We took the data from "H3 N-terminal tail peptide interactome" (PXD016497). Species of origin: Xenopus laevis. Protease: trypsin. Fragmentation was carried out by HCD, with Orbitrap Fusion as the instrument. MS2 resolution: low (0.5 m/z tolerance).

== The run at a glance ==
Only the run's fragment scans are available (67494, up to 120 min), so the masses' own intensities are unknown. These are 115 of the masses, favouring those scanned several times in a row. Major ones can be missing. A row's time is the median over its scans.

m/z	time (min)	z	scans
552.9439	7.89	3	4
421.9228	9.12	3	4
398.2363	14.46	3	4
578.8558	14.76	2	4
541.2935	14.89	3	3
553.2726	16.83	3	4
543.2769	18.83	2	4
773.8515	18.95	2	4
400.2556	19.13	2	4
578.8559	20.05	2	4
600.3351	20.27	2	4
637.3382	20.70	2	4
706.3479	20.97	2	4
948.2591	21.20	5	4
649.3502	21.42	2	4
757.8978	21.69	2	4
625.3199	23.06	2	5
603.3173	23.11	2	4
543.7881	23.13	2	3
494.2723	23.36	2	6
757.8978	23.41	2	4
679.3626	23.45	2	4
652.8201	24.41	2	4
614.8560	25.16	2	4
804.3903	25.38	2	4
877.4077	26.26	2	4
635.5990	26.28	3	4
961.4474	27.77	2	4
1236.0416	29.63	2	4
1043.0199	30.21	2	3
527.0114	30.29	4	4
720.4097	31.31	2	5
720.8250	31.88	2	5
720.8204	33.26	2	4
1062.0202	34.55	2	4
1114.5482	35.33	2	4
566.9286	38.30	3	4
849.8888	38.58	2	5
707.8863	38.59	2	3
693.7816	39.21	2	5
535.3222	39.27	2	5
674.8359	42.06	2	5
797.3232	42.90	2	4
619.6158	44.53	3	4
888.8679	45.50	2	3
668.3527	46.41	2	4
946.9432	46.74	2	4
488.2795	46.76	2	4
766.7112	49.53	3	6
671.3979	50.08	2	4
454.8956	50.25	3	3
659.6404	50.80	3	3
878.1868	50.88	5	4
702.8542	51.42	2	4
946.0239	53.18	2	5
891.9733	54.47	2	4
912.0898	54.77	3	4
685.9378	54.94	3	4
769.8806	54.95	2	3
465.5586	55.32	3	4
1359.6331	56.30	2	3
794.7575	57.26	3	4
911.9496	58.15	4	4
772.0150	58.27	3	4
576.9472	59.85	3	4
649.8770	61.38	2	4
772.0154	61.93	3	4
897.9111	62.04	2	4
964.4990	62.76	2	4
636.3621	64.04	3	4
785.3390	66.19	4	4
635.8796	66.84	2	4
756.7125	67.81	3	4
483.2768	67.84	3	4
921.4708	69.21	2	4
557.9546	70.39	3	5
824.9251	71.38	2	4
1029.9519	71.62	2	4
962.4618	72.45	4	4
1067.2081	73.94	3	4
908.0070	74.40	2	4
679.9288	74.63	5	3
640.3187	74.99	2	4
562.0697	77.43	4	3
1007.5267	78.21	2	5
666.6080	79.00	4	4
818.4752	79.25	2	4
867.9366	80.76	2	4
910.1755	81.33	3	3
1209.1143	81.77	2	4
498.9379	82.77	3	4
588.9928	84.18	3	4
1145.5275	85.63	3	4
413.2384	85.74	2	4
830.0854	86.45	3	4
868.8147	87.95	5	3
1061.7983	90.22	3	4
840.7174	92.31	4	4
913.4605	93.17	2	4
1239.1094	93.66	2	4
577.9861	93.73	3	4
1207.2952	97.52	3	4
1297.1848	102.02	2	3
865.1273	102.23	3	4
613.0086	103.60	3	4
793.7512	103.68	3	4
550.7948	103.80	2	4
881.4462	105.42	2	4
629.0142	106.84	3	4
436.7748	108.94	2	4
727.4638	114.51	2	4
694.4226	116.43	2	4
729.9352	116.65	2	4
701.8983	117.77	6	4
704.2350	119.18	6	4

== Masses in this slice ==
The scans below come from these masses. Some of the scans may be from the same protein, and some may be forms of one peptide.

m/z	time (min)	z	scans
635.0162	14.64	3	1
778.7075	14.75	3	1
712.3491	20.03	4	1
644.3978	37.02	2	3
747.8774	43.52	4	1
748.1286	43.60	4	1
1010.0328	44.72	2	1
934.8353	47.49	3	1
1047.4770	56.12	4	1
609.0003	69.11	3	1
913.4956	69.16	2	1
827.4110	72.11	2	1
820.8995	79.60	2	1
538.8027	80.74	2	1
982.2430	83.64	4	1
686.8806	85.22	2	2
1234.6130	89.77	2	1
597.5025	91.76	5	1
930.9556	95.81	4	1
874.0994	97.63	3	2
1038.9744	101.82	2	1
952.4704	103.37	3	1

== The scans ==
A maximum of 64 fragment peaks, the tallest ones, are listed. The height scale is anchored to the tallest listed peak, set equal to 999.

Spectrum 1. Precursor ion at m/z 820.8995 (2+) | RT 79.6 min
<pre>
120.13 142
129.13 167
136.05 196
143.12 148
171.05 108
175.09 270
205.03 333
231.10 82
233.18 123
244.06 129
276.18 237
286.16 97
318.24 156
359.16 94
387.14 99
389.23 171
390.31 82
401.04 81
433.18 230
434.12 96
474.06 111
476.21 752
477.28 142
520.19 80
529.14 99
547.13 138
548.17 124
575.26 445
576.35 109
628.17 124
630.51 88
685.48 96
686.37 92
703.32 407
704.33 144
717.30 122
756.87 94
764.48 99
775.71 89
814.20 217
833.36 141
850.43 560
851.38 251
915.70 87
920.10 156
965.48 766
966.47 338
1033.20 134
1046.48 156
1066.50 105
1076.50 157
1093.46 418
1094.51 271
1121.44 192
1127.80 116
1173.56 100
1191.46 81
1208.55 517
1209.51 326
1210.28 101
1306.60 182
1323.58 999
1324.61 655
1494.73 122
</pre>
ID: FGIDDQDFQVSLTR (99%)
Peak labels:
m/z 1323.58: y11
m/z 965.48: y8
m/z 476.21: y4
m/z 1324.61: y11 iso1
m/z 850.43: y7
m/z 1208.55: y10
m/z 575.26: y5
m/z 1093.46: y9
m/z 703.32: y6
m/z 966.47: y8 iso1
m/z 205.03: b2
m/z 1209.51: y10 iso1
m/z 1094.51: y9 iso1
m/z 175.09: y1
m/z 851.38: y7 iso1
m/z 276.18: y2
m/z 433.18: b4
m/z 1306.60: y11-NH3
m/z 389.23: y3
m/z 1076.50: y9-NH3
m/z 318.24: b3
m/z 704.33: y6 iso1
m/z 477.28: y4 iso1
m/z 833.36: y7-NH3
m/z 548.17: b5
m/z 576.35: y5 iso1
m/z 1066.50: b9
m/z 520.19: a5

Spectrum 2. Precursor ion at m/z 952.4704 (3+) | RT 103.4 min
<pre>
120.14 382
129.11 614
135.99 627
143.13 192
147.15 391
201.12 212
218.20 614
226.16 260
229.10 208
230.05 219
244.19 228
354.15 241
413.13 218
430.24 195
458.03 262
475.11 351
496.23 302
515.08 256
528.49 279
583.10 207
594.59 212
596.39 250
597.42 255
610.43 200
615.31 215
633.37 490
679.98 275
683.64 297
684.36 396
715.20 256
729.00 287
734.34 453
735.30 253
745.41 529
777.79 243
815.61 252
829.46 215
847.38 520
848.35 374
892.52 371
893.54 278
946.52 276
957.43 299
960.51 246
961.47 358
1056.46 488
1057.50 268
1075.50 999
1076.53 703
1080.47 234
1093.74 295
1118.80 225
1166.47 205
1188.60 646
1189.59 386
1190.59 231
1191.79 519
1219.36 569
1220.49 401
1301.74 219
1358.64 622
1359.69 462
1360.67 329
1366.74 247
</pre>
ID: SSDNAPQKEVYFMGLIDILTHYDAK (99%)
Peak labels:
m/z 1075.50: y9
m/z 1076.53: y9 iso1
m/z 1188.60: y10
m/z 135.99: imm Y
m/z 1358.64: y12
m/z 129.11: y1-H2O
m/z 218.20: y2
m/z 745.41: y13++
m/z 847.38: y7
m/z 633.37: y5
m/z 1056.46: b10
m/z 1359.69: y12 iso1
m/z 734.34: y6
m/z 147.15: y1
m/z 1189.59: y10 iso1
m/z 120.14: imm F
m/z 475.11: b5
m/z 496.23: y4
m/z 957.43: b9
m/z 683.64: b12++
m/z 946.52: prec-H2O+++
m/z 679.98: y12++
m/z 458.03: b5-NH3
m/z 735.30: y6 iso1
m/z 1366.74: b12
m/z 960.51: y8
m/z 777.79: b14++
m/z 1301.74: y11
m/z 615.31: y5-H2O
m/z 829.46: y7-H2O
m/z 201.12: y2-NH3
m/z 610.43: b11++

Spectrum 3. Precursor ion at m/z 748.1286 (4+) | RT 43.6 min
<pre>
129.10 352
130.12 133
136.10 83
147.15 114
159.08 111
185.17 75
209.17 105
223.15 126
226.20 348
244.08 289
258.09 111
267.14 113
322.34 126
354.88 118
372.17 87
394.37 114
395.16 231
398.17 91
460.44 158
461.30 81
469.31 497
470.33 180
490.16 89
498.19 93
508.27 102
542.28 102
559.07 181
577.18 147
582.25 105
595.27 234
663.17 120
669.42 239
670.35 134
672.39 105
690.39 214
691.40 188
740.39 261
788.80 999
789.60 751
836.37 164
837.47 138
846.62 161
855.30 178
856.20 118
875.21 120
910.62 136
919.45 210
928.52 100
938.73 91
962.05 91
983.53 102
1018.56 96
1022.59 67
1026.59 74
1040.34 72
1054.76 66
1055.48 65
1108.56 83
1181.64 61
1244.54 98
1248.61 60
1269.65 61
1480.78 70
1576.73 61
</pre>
ID: EHQLSLQTCQENPPAQEAQSVSIPKPK selected as M+2 (75%); alternatively EHQLSLQTCQEN[+0.9840]PPAQEAQSVSIPKPK selected as M+1 (20%)
The 1 Da shift has two readings: isotope or deamidation.
Peak labels for the leading candidate:
m/z 788.80: y15++
m/z 469.31: y4
m/z 129.10: y1-H2O
m/z 226.20: y2-H2O
m/z 244.08: y2
m/z 740.39: y14++
m/z 669.42: y6
m/z 595.27: b5
m/z 395.16: b3
m/z 690.39: b6-H2O
m/z 919.45: b8-H2O
m/z 470.33: y4 iso1
m/z 836.37: b7
m/z 577.18: b5-H2O
m/z 910.62: y17++
m/z 670.35: y6 iso1
m/z 354.88: b6++
m/z 147.15: y1
m/z 267.14: b2
m/z 582.25: y5
m/z 508.27: b4
m/z 983.53: y9
m/z 490.16: b4-H2O
m/z 372.17: y3
m/z 1040.34: b9
m/z 1022.59: b9-H2O
m/z 1054.76: y10
m/z 1269.65: a11
m/z 1576.73: y15

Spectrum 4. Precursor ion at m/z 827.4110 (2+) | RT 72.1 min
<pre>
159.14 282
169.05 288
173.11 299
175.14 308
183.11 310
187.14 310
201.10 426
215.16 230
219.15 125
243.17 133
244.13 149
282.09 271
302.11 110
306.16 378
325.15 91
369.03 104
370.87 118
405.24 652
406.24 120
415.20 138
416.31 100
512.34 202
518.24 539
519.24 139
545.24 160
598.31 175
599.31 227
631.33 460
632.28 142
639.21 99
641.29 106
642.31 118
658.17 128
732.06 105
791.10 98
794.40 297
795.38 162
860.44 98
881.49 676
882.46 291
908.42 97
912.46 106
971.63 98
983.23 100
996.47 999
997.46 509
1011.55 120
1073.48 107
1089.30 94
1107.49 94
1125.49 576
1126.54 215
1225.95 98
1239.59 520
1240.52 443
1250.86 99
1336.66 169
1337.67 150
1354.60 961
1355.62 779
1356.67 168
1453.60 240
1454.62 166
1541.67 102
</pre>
ID: LSVDNEDSYIIVMR (99%)
Peak labels:
m/z 996.47: y8
m/z 1354.60: y11
m/z 1355.62: y11 iso1
m/z 881.49: y7
m/z 405.24: y3
m/z 1125.49: y9
m/z 518.24: y4
m/z 1239.59: y10
m/z 997.46: y8 iso1
m/z 631.33: y5
m/z 1240.52: y10 iso1
m/z 201.10: b2
m/z 306.16: y2
m/z 183.11: b2-H2O
m/z 175.14: y1
m/z 173.11: a2
m/z 794.40: y6
m/z 882.46: y7 iso1
m/z 282.09: b3-H2O
m/z 1453.60: y12
m/z 1126.54: y9 iso1
m/z 1336.66: y11-H2O
m/z 1454.62: y12 iso1
m/z 795.38: y6 iso1
m/z 1337.67: y11-H2O iso1
m/z 632.28: y5 iso1
m/z 519.24: y4 iso1
m/z 415.20: b4
m/z 658.17: b6
m/z 406.24: y3 iso1
m/z 641.29: b6-NH3
m/z 860.44: b8
m/z 1107.49: y9-H2O

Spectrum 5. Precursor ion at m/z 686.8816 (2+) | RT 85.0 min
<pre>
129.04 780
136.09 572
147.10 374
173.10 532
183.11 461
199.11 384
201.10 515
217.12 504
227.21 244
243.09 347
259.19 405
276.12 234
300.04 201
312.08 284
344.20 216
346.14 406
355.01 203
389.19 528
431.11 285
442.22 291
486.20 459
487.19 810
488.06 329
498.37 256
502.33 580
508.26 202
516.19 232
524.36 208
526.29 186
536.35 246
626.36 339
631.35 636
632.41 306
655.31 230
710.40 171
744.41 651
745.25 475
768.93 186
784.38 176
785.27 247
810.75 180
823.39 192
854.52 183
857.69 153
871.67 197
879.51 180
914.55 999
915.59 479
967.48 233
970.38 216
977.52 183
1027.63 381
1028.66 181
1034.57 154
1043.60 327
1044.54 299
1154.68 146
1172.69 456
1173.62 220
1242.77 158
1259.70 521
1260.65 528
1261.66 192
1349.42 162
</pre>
ID: LSEEGLIEILEK (99%)
Peak labels:
m/z 914.55: y8
m/z 129.04: y1-H2O
m/z 744.41: y6
m/z 631.35: y5
m/z 502.33: y4
m/z 173.10: a2
m/z 389.19: y3
m/z 1259.70: y11
m/z 201.10: b2
m/z 915.59: y8 iso1
m/z 183.11: b2-H2O
m/z 1172.69: y10
m/z 147.10: y1
m/z 1043.60: y9
m/z 632.41: y5 iso1
m/z 431.11: a4
m/z 312.08: b3-H2O
m/z 276.12: y2
m/z 516.19: b5
m/z 1173.62: y10 iso1
m/z 1154.68: y10-H2O

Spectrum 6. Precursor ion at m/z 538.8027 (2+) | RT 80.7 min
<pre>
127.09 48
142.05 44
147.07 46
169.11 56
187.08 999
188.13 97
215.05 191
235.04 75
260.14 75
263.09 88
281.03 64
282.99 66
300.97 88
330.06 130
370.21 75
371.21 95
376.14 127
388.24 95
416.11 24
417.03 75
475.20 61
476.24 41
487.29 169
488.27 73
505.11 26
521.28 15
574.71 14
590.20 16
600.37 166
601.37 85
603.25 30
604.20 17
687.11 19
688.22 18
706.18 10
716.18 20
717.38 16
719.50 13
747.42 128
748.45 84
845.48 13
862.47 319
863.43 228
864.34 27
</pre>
ID: DVDFLVQLK (99%)
Peak labels:
m/z 187.08: a2
m/z 862.47: y7
m/z 863.43: y7 iso1
m/z 215.05: b2
m/z 487.29: y4
m/z 600.37: y5
m/z 330.06: b3
m/z 747.42: y6
m/z 388.24: y3
m/z 371.21: y3-NH3
m/z 300.97: y5++
m/z 601.37: y5 iso1
m/z 370.21: y3-H2O
m/z 260.14: y2
m/z 488.27: y4 iso1
m/z 147.07: y1
m/z 590.20: b5

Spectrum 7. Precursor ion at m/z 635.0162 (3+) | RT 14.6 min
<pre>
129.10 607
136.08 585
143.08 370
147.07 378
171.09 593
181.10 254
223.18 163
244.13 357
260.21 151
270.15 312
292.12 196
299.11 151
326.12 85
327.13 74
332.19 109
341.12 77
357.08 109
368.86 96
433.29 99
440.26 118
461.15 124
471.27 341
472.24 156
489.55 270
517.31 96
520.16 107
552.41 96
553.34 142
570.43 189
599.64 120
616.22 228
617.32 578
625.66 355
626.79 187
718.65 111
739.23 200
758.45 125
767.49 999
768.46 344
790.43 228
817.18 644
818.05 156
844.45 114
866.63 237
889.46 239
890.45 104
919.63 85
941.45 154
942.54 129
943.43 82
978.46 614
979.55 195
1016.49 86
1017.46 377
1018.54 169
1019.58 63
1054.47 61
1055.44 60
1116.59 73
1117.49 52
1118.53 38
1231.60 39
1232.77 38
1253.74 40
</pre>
ID: AVVVGGSTDVKVTQQTGQK selected as M+1 (90%)
Peak labels:
m/z 767.49: y15++
m/z 817.18: y16++
m/z 129.10: y1-H2O
m/z 171.09: b2
m/z 147.07: y1
m/z 1017.46: y9
m/z 143.08: a2
m/z 270.15: b3
m/z 889.46: y8
m/z 866.63: y17++
m/z 616.22: y11++
m/z 790.43: y7
m/z 739.23: y14++
m/z 570.43: b7
m/z 1018.54: y9 iso1
m/z 332.19: y3
m/z 890.45: y8 iso1
m/z 433.29: y4
m/z 1116.59: y10
m/z 1117.49: y10 iso1
m/z 1231.60: y11

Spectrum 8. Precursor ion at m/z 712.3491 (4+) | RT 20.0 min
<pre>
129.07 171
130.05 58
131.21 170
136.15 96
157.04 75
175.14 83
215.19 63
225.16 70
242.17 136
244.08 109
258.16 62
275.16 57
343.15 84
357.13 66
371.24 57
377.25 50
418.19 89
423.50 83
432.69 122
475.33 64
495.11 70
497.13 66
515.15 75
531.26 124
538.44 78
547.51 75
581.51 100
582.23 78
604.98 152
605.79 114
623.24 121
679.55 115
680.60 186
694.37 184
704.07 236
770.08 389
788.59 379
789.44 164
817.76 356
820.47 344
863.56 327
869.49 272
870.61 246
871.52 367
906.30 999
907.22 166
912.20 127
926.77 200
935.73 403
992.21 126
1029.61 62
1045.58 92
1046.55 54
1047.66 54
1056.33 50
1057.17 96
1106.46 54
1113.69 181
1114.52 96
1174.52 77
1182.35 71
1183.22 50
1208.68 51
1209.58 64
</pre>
ID: IQEIHDQLETTNSEYEKEKLNER (99%)
Peak labels:
m/z 935.73: y15++
m/z 770.08: y12++
m/z 788.59: y6
m/z 869.49: y21+++
m/z 1113.69: y18++
m/z 789.44: y6 iso1
m/z 242.17: b2
m/z 992.21: y16++
m/z 531.26: y4
m/z 432.69: b7++
m/z 136.15: imm Y
m/z 1045.58: y8
m/z 418.19: y3
m/z 343.15: a3
m/z 175.14: y1
m/z 547.51: y13+++
m/z 157.04: y1-H2O
m/z 1182.35: y19++
m/z 225.16: b2-NH3
m/z 371.24: b3
m/z 1106.46: b9
m/z 1046.55: y8 iso1
m/z 1208.68: y9
m/z 1056.33: y17++

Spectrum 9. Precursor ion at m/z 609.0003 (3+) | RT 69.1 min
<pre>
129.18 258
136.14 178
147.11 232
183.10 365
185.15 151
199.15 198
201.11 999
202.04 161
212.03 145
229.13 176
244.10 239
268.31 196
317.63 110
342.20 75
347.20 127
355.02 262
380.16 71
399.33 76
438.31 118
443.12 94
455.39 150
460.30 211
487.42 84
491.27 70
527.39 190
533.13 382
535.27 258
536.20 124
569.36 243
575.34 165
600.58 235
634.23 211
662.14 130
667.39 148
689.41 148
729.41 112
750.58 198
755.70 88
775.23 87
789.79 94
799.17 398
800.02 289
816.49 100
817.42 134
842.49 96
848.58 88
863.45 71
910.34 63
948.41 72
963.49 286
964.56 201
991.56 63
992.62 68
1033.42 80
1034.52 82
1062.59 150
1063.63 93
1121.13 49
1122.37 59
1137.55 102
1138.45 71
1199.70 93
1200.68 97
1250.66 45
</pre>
ID: EVPNSVHVFQLDITVK (99%)
Peak labels:
m/z 201.11: a2
m/z 799.17: y14++
m/z 533.13: y14+++
m/z 963.49: y8
m/z 129.18: y1-H2O
m/z 569.36: b10++
m/z 600.58: y10++
m/z 147.11: y1
m/z 460.30: y4
m/z 964.56: y8 iso1
m/z 750.58: y13++
m/z 229.13: b2
m/z 575.34: y5
m/z 1062.59: y9
m/z 347.20: y3
m/z 1137.55: b10
m/z 816.49: y7
m/z 1063.63: y9 iso1
m/z 1199.70: y10
m/z 848.58: y15++
m/z 1138.45: b10 iso1
m/z 992.62: b9-NH3
m/z 991.56: b9-H2O
m/z 1250.66: b11

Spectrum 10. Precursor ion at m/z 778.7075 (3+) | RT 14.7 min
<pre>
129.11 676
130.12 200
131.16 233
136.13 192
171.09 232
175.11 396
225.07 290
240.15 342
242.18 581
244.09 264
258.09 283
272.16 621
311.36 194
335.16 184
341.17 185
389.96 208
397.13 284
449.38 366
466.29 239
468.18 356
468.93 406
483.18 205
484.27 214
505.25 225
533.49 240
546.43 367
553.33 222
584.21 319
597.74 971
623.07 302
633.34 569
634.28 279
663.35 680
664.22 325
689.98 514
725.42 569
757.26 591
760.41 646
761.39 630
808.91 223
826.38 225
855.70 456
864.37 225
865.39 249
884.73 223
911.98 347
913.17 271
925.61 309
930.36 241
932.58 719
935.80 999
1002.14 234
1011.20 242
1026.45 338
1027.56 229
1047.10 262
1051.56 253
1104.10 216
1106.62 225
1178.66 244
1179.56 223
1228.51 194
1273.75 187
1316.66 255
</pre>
ID: IQEIHDQLETTNSEYEKEK (90%)
Peak labels:
m/z 129.11: y1-H2O
m/z 242.18: b2
m/z 1026.45: y8
m/z 225.07: b2-NH3
m/z 258.09: y2-H2O
m/z 1047.10: y17++
m/z 533.49: y4 or y13+++
m/z 466.29: b4-H2O
m/z 1027.56: y8 iso1
m/z 864.37: b7
m/z 1106.62: b9
m/z 484.27: b4
m/z 1228.51: y10
m/z 311.36: b5++
m/z 136.13: imm Y

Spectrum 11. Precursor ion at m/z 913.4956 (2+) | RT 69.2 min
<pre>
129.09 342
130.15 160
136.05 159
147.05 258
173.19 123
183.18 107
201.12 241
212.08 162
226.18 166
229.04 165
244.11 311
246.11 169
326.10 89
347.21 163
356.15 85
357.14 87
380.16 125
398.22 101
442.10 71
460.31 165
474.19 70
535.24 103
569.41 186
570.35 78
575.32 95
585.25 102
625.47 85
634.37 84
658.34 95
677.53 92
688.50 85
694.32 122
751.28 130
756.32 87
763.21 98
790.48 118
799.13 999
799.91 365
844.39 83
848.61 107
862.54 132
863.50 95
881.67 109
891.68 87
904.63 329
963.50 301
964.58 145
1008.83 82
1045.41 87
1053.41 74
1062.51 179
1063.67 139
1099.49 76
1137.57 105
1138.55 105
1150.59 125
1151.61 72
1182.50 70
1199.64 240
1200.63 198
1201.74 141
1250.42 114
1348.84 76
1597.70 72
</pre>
ID: EVPNSVHVFQLDITVK selected as M+1 (98%)
Peak labels:
m/z 799.13: y14++
m/z 129.09: y1-H2O
m/z 963.50: y8
m/z 147.05: y1
m/z 201.12: a2
m/z 1199.64: y10
m/z 1200.63: y10 iso1
m/z 569.41: b10++
m/z 1062.51: y9
m/z 246.11: y2
m/z 229.04: b2
m/z 460.31: y4
m/z 347.21: y3
m/z 964.58: y8 iso1
m/z 1063.67: y9 iso1
m/z 848.61: y15++
m/z 1137.57: b10
m/z 763.21: b7
m/z 575.32: y5
m/z 326.10: b3
m/z 688.50: y6
m/z 844.39: b8-H2O
m/z 442.10: y4-H2O
m/z 1182.50: y10-NH3

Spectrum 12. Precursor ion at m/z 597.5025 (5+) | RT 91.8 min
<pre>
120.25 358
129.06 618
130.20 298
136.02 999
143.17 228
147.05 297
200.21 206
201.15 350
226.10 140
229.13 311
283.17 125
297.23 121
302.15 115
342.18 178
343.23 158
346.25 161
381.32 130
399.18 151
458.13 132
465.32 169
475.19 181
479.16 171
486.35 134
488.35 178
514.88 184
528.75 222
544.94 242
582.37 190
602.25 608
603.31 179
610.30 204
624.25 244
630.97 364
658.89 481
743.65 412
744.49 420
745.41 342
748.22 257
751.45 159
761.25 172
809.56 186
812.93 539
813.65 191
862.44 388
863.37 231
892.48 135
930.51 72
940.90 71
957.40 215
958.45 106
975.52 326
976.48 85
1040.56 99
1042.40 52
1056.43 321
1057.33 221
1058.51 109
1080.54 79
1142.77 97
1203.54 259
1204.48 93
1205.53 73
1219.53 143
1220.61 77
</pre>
Compared with scan 2, the neutral mass is about 128.09 Da heavier. Shared peaks include scan 2's b5, b9, b10, b11++ and y1. Moved by the same mass: scan 2's y2 to 346.25 (y3 here), y4 to 624.25 (y5 here), y5 to 761.25 (y6 here), y6 to 862.44 (y7 here), y7 to 975.52 (y8 here).
ID: SSDNAPQKEVYFMGLIDILTHYDAKK (99%)
Peak labels:
m/z 136.02: imm Y
m/z 129.06: y1-H2O
m/z 602.25: y10++
m/z 658.89: y11++
m/z 743.65: y13++
m/z 862.44: y7
m/z 975.52: y8
m/z 1056.43: b10
m/z 147.05: y1
m/z 1203.54: y10
m/z 624.25: y5
m/z 544.94: y9++
m/z 863.37: y7 iso1
m/z 528.75: b10++
m/z 1057.33: b10 iso1
m/z 957.40: b9
m/z 610.30: b11++
m/z 809.56: y14++
m/z 475.19: b5
m/z 488.35: y8++
m/z 761.25: y6
m/z 479.16: b9++
m/z 346.25: y3
m/z 1219.53: b11
m/z 458.13: b5-NH3
m/z 381.32: y6++
m/z 1142.77: y19++
m/z 1204.48: y10 iso1
m/z 976.48: y8 iso1
m/z 1220.61: b11 iso1

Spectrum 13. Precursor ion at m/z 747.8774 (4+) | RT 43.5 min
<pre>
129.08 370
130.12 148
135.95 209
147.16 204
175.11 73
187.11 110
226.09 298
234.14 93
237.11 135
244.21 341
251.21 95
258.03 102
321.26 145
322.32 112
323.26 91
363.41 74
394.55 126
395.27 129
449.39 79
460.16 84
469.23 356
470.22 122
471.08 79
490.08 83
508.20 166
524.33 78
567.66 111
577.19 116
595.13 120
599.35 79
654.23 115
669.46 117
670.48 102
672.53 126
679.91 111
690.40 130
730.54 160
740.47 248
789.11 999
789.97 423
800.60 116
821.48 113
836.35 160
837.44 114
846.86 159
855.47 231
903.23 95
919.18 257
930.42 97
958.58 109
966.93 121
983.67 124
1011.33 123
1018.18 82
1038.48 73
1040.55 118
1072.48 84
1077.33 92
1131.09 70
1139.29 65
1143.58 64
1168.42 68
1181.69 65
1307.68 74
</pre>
ID: EHQLSLQTCQENPPAQEAQSVSIPKPK selected as M+1 (80%); alternatively EHQLSLQTCQEN[+0.9840]PPAQEAQSVSIPKPK (5%)
Peak labels for the leading candidate:
m/z 789.11: y15++
m/z 129.08: y1-H2O
m/z 469.23: y4
m/z 244.21: y2
m/z 226.09: y2-H2O
m/z 740.47: y14++
m/z 855.47: y8
m/z 147.16: y1
m/z 508.20: b4
m/z 836.35: b7
m/z 690.40: b6-H2O
m/z 395.27: b3
m/z 983.67: y9
m/z 470.22: y4 iso1
m/z 595.13: b5
m/z 1040.55: b9
m/z 669.46: y6
m/z 577.19: b5-H2O
m/z 958.58: b17-H2O++
m/z 903.23: b16++
m/z 1168.42: b10

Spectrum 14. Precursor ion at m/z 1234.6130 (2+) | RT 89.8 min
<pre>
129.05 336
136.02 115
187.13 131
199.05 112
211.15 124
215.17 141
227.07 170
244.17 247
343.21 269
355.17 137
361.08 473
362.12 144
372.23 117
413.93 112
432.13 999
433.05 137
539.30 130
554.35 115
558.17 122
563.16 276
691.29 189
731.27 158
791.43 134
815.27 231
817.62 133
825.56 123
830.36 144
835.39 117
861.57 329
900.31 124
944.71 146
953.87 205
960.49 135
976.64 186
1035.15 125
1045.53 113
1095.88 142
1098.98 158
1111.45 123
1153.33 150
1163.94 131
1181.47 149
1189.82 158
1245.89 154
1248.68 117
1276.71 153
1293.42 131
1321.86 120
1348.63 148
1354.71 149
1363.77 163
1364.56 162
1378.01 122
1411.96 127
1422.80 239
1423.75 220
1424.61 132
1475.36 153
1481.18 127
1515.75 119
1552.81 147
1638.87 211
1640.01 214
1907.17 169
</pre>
ID: [+42.0106]-SSSGAMPAVSSTSSSAAVGILSATTAK (90%)
Peak labels:
m/z 432.13: b5
m/z 361.08: b4
m/z 129.05: y1-H2O
m/z 861.57: y9
m/z 563.16: b6
m/z 343.21: b4-H2O
m/z 1640.01: y18 iso1
m/z 1638.87: y18
m/z 691.29: y7
m/z 1363.77: y15
m/z 731.27: b8
m/z 1276.71: y14
m/z 1348.63: b15-H2O
m/z 362.12: b4 iso1
m/z 830.36: b9
m/z 433.05: b5 iso1
m/z 960.49: y10
m/z 1045.53: y23-H2O++
m/z 199.05: b2-H2O

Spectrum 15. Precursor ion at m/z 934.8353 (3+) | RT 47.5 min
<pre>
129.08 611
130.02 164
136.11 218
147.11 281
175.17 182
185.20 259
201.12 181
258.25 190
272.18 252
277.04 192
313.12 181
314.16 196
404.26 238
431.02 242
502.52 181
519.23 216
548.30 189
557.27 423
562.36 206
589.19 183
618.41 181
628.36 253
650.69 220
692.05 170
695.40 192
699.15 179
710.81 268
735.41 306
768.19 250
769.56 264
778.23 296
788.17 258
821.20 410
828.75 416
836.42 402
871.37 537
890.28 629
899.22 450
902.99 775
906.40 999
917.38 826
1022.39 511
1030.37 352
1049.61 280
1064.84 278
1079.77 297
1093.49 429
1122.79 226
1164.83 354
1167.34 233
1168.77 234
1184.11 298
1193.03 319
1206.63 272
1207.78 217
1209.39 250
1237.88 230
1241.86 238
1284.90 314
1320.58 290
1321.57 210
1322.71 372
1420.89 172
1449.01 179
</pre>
ID: unassigned

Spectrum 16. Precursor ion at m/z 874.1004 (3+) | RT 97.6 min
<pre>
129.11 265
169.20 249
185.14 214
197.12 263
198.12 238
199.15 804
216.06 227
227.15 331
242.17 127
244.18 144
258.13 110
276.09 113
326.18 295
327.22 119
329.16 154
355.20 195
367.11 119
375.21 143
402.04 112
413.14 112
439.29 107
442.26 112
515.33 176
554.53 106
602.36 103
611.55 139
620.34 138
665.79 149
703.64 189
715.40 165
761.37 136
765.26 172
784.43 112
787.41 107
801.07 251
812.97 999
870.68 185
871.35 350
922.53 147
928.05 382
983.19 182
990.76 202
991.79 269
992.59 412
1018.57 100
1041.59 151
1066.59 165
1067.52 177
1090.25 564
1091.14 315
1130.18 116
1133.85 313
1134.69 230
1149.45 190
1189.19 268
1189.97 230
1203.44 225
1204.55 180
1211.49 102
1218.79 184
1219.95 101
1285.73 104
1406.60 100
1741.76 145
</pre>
ID: IIQSPVEIGYDAMHAEFVNMVEK (99%)
Peak labels:
m/z 812.97: b15++
m/z 199.15: a2
m/z 1090.25: y19++
m/z 871.35: y15++
m/z 227.15: b2
m/z 1133.85: y20++
m/z 991.79: y17++ or b18-H2O++
m/z 129.11: y1-H2O
m/z 1203.44: y10
m/z 355.20: b3
m/z 703.64: y12++
m/z 1204.55: y10 iso1
m/z 1066.59: y9
m/z 1041.59: y18++
m/z 375.21: y3
m/z 620.34: y5
m/z 276.09: y2
m/z 442.26: b4
m/z 258.13: y2-H2O
m/z 602.36: y10++ or y5-H2O

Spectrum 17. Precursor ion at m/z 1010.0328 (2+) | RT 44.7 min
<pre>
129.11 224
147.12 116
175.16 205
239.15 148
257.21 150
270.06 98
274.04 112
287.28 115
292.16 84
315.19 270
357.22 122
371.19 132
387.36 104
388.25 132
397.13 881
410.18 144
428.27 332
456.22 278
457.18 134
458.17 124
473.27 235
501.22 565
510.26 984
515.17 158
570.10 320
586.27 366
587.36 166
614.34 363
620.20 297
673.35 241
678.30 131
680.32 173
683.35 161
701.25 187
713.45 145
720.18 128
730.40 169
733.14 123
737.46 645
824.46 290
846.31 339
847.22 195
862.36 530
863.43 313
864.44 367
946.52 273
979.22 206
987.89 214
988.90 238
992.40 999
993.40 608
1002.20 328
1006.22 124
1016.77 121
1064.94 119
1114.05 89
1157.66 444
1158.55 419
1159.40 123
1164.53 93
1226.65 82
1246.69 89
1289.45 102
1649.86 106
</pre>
ID: VRDTFQDSQVIGQTGIVR (99%)
Peak labels:
m/z 862.36: b7
m/z 1157.66: y11
m/z 863.43: b7 iso1
m/z 673.35: y6
m/z 175.16: y1
m/z 730.40: y7 or b6-NH3
m/z 257.21: y2-NH3
m/z 239.15: b2-NH3
m/z 713.45: y7-NH3
m/z 371.19: b3
m/z 274.04: y2
m/z 387.36: y3
m/z 1289.45: b11

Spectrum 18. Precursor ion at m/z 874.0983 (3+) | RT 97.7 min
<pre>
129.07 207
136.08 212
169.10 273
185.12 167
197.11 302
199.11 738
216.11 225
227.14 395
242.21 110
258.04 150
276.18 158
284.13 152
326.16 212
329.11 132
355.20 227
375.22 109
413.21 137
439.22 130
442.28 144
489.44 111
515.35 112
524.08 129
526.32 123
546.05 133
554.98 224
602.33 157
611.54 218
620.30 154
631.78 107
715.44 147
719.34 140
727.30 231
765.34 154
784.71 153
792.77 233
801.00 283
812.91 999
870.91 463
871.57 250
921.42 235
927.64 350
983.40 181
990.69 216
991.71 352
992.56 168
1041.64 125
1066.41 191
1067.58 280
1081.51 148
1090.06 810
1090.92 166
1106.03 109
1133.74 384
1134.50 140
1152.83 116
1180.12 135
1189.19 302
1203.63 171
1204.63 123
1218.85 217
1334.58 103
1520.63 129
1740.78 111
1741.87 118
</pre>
The same precursor as scan 16 and at about the same time. The peaks in common include scan 16's y3, y5, y9, y10, y15++, y18++, y19++ and y20++.
ID: IIQSPVEIGYDAMHAEFVNMVEK (99%)
Peak labels:
m/z 1090.06: y19++
m/z 199.11: a2
m/z 870.91: y15++
m/z 227.14: b2
m/z 1133.74: y20++
m/z 991.71: y17++
m/z 927.64: y16++
m/z 727.30: y19+++
m/z 355.20: b3
m/z 136.08: imm Y
m/z 129.07: y1-H2O
m/z 1066.41: y9
m/z 1203.63: y10
m/z 276.18: y2
m/z 602.33: y5-H2O or y10++
m/z 620.30: y5
m/z 442.28: b4
m/z 719.34: y6
m/z 1520.63: y13
m/z 1041.64: y18++
m/z 1204.63: y10 iso1
m/z 1741.87: y15 iso1
m/z 1740.78: y15
m/z 375.22: y3
m/z 1334.58: y11

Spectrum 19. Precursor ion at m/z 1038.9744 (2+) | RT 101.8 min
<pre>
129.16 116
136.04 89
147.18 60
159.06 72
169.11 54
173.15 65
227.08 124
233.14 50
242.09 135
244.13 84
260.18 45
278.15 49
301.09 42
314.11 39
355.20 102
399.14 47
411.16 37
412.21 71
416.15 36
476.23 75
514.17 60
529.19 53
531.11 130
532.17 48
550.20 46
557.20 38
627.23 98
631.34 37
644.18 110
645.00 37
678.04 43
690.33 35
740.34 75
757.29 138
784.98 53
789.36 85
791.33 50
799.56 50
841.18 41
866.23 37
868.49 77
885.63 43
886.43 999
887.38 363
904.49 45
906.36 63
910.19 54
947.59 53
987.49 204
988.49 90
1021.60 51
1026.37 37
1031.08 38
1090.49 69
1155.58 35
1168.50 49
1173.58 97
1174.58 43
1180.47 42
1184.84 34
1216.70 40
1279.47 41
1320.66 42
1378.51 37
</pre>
ID: [+42.0106]-ALQGDDDFWTPPSESELK (99%)
Peak labels:
m/z 886.43: y8
m/z 887.38: y8 iso1
m/z 987.49: y9
m/z 757.29: b7
m/z 242.09: y2-H2O
m/z 227.08: b2
m/z 129.16: y1-H2O
m/z 355.20: b3
m/z 1173.58: y10
m/z 988.49: y9 iso1
m/z 789.36: y7
m/z 868.49: y8-H2O
m/z 740.34: b7-NH3
m/z 476.23: y4
m/z 159.06: imm W
m/z 412.21: b4
m/z 1090.49: b9
m/z 147.18: y1
m/z 260.18: y2
m/z 904.49: b8
m/z 1320.66: y11
m/z 1155.58: y10-H2O

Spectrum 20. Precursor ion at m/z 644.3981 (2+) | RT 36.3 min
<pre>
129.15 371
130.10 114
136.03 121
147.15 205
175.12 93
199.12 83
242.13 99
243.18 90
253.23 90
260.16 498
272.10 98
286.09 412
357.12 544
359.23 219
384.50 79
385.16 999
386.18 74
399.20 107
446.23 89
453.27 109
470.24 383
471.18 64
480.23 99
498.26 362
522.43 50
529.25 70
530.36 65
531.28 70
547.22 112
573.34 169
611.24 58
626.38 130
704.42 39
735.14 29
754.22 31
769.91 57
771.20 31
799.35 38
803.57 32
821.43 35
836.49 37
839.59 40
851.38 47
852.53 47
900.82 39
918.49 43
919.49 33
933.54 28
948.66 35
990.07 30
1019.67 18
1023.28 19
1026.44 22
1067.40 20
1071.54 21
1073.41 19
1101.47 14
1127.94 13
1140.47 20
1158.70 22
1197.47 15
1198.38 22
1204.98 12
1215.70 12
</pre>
ID: ERVNFIRLLK (45%)
Peak labels:
m/z 385.16: b3
m/z 357.12: a3
m/z 260.16: y2
m/z 286.09: b2
m/z 129.15: y1-H2O
m/z 147.15: y1
m/z 242.13: y2-H2O
m/z 386.18: b3 iso1
m/z 529.25: y4
m/z 1158.70: y9

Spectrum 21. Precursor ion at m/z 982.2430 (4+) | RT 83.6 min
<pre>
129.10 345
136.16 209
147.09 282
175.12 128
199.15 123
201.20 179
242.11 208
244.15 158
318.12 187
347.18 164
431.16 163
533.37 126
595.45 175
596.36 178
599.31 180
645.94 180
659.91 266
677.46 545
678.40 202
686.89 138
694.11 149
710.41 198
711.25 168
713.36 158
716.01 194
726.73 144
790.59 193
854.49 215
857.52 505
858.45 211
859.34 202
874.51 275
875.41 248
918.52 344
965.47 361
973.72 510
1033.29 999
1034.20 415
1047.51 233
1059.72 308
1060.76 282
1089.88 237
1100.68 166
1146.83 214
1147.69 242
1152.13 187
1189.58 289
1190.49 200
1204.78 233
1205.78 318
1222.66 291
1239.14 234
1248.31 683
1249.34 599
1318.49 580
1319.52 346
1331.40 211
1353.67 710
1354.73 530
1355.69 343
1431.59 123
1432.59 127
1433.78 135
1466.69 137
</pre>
ID: SSVGEHIYGGSDELSDDITQQQLLPGVKDPNLWTVK (99%)
Peak labels:
m/z 1033.29: y18++
m/z 1353.67: y12
m/z 1248.31: y22++
m/z 1318.49: b13
m/z 677.46: y12++
m/z 1354.73: y12 iso1
m/z 857.52: y7
m/z 1319.52: b13 iso1
m/z 129.10: y1-H2O
m/z 918.52: y16++
m/z 1189.58: b12
m/z 147.09: y1
m/z 659.91: b13++
m/z 1089.88: y19++
m/z 1239.14: y22-H2O++
m/z 1204.78: y21++
m/z 854.49: y15++
m/z 858.45: y7 iso1
m/z 136.16: imm Y
m/z 1190.49: b12 iso1
m/z 710.41: b7
m/z 790.59: y14++
m/z 595.45: b12++
m/z 1100.68: y9
m/z 347.18: y3
m/z 1466.69: y13
m/z 175.12: b2
m/z 1432.59: b14 iso1
m/z 533.37: y4
m/z 1431.59: b14

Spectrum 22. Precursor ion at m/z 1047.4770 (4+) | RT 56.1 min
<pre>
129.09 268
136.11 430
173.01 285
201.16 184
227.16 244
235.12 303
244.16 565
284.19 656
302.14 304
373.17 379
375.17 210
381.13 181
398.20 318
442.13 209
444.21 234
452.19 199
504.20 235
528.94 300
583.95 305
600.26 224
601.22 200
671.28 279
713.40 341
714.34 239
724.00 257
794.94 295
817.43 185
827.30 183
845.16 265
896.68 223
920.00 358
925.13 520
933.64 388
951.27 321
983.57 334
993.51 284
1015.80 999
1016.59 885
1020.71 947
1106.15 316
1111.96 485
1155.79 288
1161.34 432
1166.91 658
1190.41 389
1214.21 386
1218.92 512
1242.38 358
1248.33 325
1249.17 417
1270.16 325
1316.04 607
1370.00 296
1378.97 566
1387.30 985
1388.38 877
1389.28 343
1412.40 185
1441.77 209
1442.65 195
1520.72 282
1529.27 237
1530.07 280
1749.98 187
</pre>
ID: ATEAASSAYYNPADPHNVYMPMDRPPPYAPYEDKKNN selected as M+2 (90%)
Peak labels:
m/z 1387.30: y23++
m/z 284.19: b3-H2O
m/z 925.13: y23+++
m/z 1218.92: y31+++
m/z 1111.96: y28+++
m/z 136.11: imm Y
m/z 1249.17: b23++
m/z 373.17: b4
m/z 1270.16: y21++
m/z 302.14: b3
m/z 173.01: b2
m/z 671.28: b8-H2O
m/z 845.16: y14++
m/z 504.20: y8++
m/z 444.21: b5
m/z 600.26: b7-H2O or y5-H2O
m/z 375.17: y3
m/z 1412.40: b14

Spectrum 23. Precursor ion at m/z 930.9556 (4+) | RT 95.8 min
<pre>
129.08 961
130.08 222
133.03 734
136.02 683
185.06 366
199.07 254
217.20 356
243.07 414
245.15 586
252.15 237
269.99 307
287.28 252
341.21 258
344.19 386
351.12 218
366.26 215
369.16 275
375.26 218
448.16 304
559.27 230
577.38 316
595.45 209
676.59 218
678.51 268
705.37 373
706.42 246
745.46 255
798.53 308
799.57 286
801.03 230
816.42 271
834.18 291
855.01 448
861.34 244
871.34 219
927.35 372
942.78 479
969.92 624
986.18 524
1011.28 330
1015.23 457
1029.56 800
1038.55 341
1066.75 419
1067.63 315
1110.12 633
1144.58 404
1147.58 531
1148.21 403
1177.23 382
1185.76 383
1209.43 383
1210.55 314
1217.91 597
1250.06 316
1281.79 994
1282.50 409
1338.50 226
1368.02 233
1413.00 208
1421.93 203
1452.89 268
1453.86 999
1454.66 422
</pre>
ID: unknown

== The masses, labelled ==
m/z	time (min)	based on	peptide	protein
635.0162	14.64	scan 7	AVVVGGSTDVKVTQQTGQK selected as M+1	habp4.S
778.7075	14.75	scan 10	IQEIHDQLETTNSEYEKEK	hspd1.L
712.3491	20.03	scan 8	IQEIHDQLETTNSEYEKEKLNER	hspd1.L
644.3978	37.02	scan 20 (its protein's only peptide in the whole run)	ERVNFIRLLK (only a guess)	LOC398090 protein (B7ZRQ8), if the peptide is right (rests on one peptide)
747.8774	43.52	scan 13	EHQLSLQTCQENPPAQEAQSVSIPKPK selected as M+1 (modification uncertain)	znrd2.S
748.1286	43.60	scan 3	EHQLSLQTCQENPPAQEAQSVSIPKPK selected as M+2 (uncertain)	znrd2.S
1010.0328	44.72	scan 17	VRDTFQDSQVIGQTGIVR	supt5h.S
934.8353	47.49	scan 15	unknown	-
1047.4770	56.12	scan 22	ATEAASSAYYNPADPHNVYMPMDRPPPYAPYEDKKNN selected as M+2	wbp2nl.S
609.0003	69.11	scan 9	EVPNSVHVFQLDITVK	ndufa6.S
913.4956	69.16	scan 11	EVPNSVHVFQLDITVK selected as M+1	ndufa6.S
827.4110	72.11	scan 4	LSVDNEDSYIIVMR	pip4k2c
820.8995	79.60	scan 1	FGIDDQDFQVSLTR	pip4k2c
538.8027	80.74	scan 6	DVDFLVQLK	pip4k2c
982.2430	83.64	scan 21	SSVGEHIYGGSDELSDDITQQQLLPGVKDPNLWTVK	supt5h.S
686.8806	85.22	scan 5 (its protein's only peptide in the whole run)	LSEEGLIEILEK	pdcd5.L (rests on one peptide)
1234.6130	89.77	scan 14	[+42.0106]-SSSGAMPAVSSTSSSAAVGILSATTAK	pip4k2c
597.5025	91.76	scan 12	SSDNAPQKEVYFMGLIDILTHYDAKK	pip4k2c
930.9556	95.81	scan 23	unknown	-
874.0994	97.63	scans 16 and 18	IIQSPVEIGYDAMHAEFVNMVEK	hspd1.L
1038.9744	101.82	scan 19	[+42.0106]-ALQGDDDFWTPPSESELK	znrd2.S
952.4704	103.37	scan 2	SSDNAPQKEVYFMGLIDILTHYDAK	pip4k2c

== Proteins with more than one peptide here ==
- Scans 1, 2, 4, 6, 12 and 14: 6 peptides of Phosphatidylinositol 5-phosphate 4-kinase type-2 gamma (pip4k2c, Q5PQ01). These scans cover residues 2-28, 118-131, 195-208, 273-281 and 356-381 of its 419 residues.
- Scans 3, 13 and 19: 2 peptides of Sssca1 protein (znrd2.S, Q7ZTP4). These scans cover residues 2-19 and 95-121 of its 188 residues.
- Scans 8, 10, 16 and 18: 3 peptides of 60 kDa heat shock protein, mitochondrial (hspd1.L, A0A1L8EX90). These scans cover residues 371-393 and 494-516 of its 576 residues.
- Scans 17 and 21: 2 peptides of Transcription elongation factor SPT5 (supt5h.S, A1L1H7). These scans cover residues 149-184 and 985-1002 of its 1083 residues.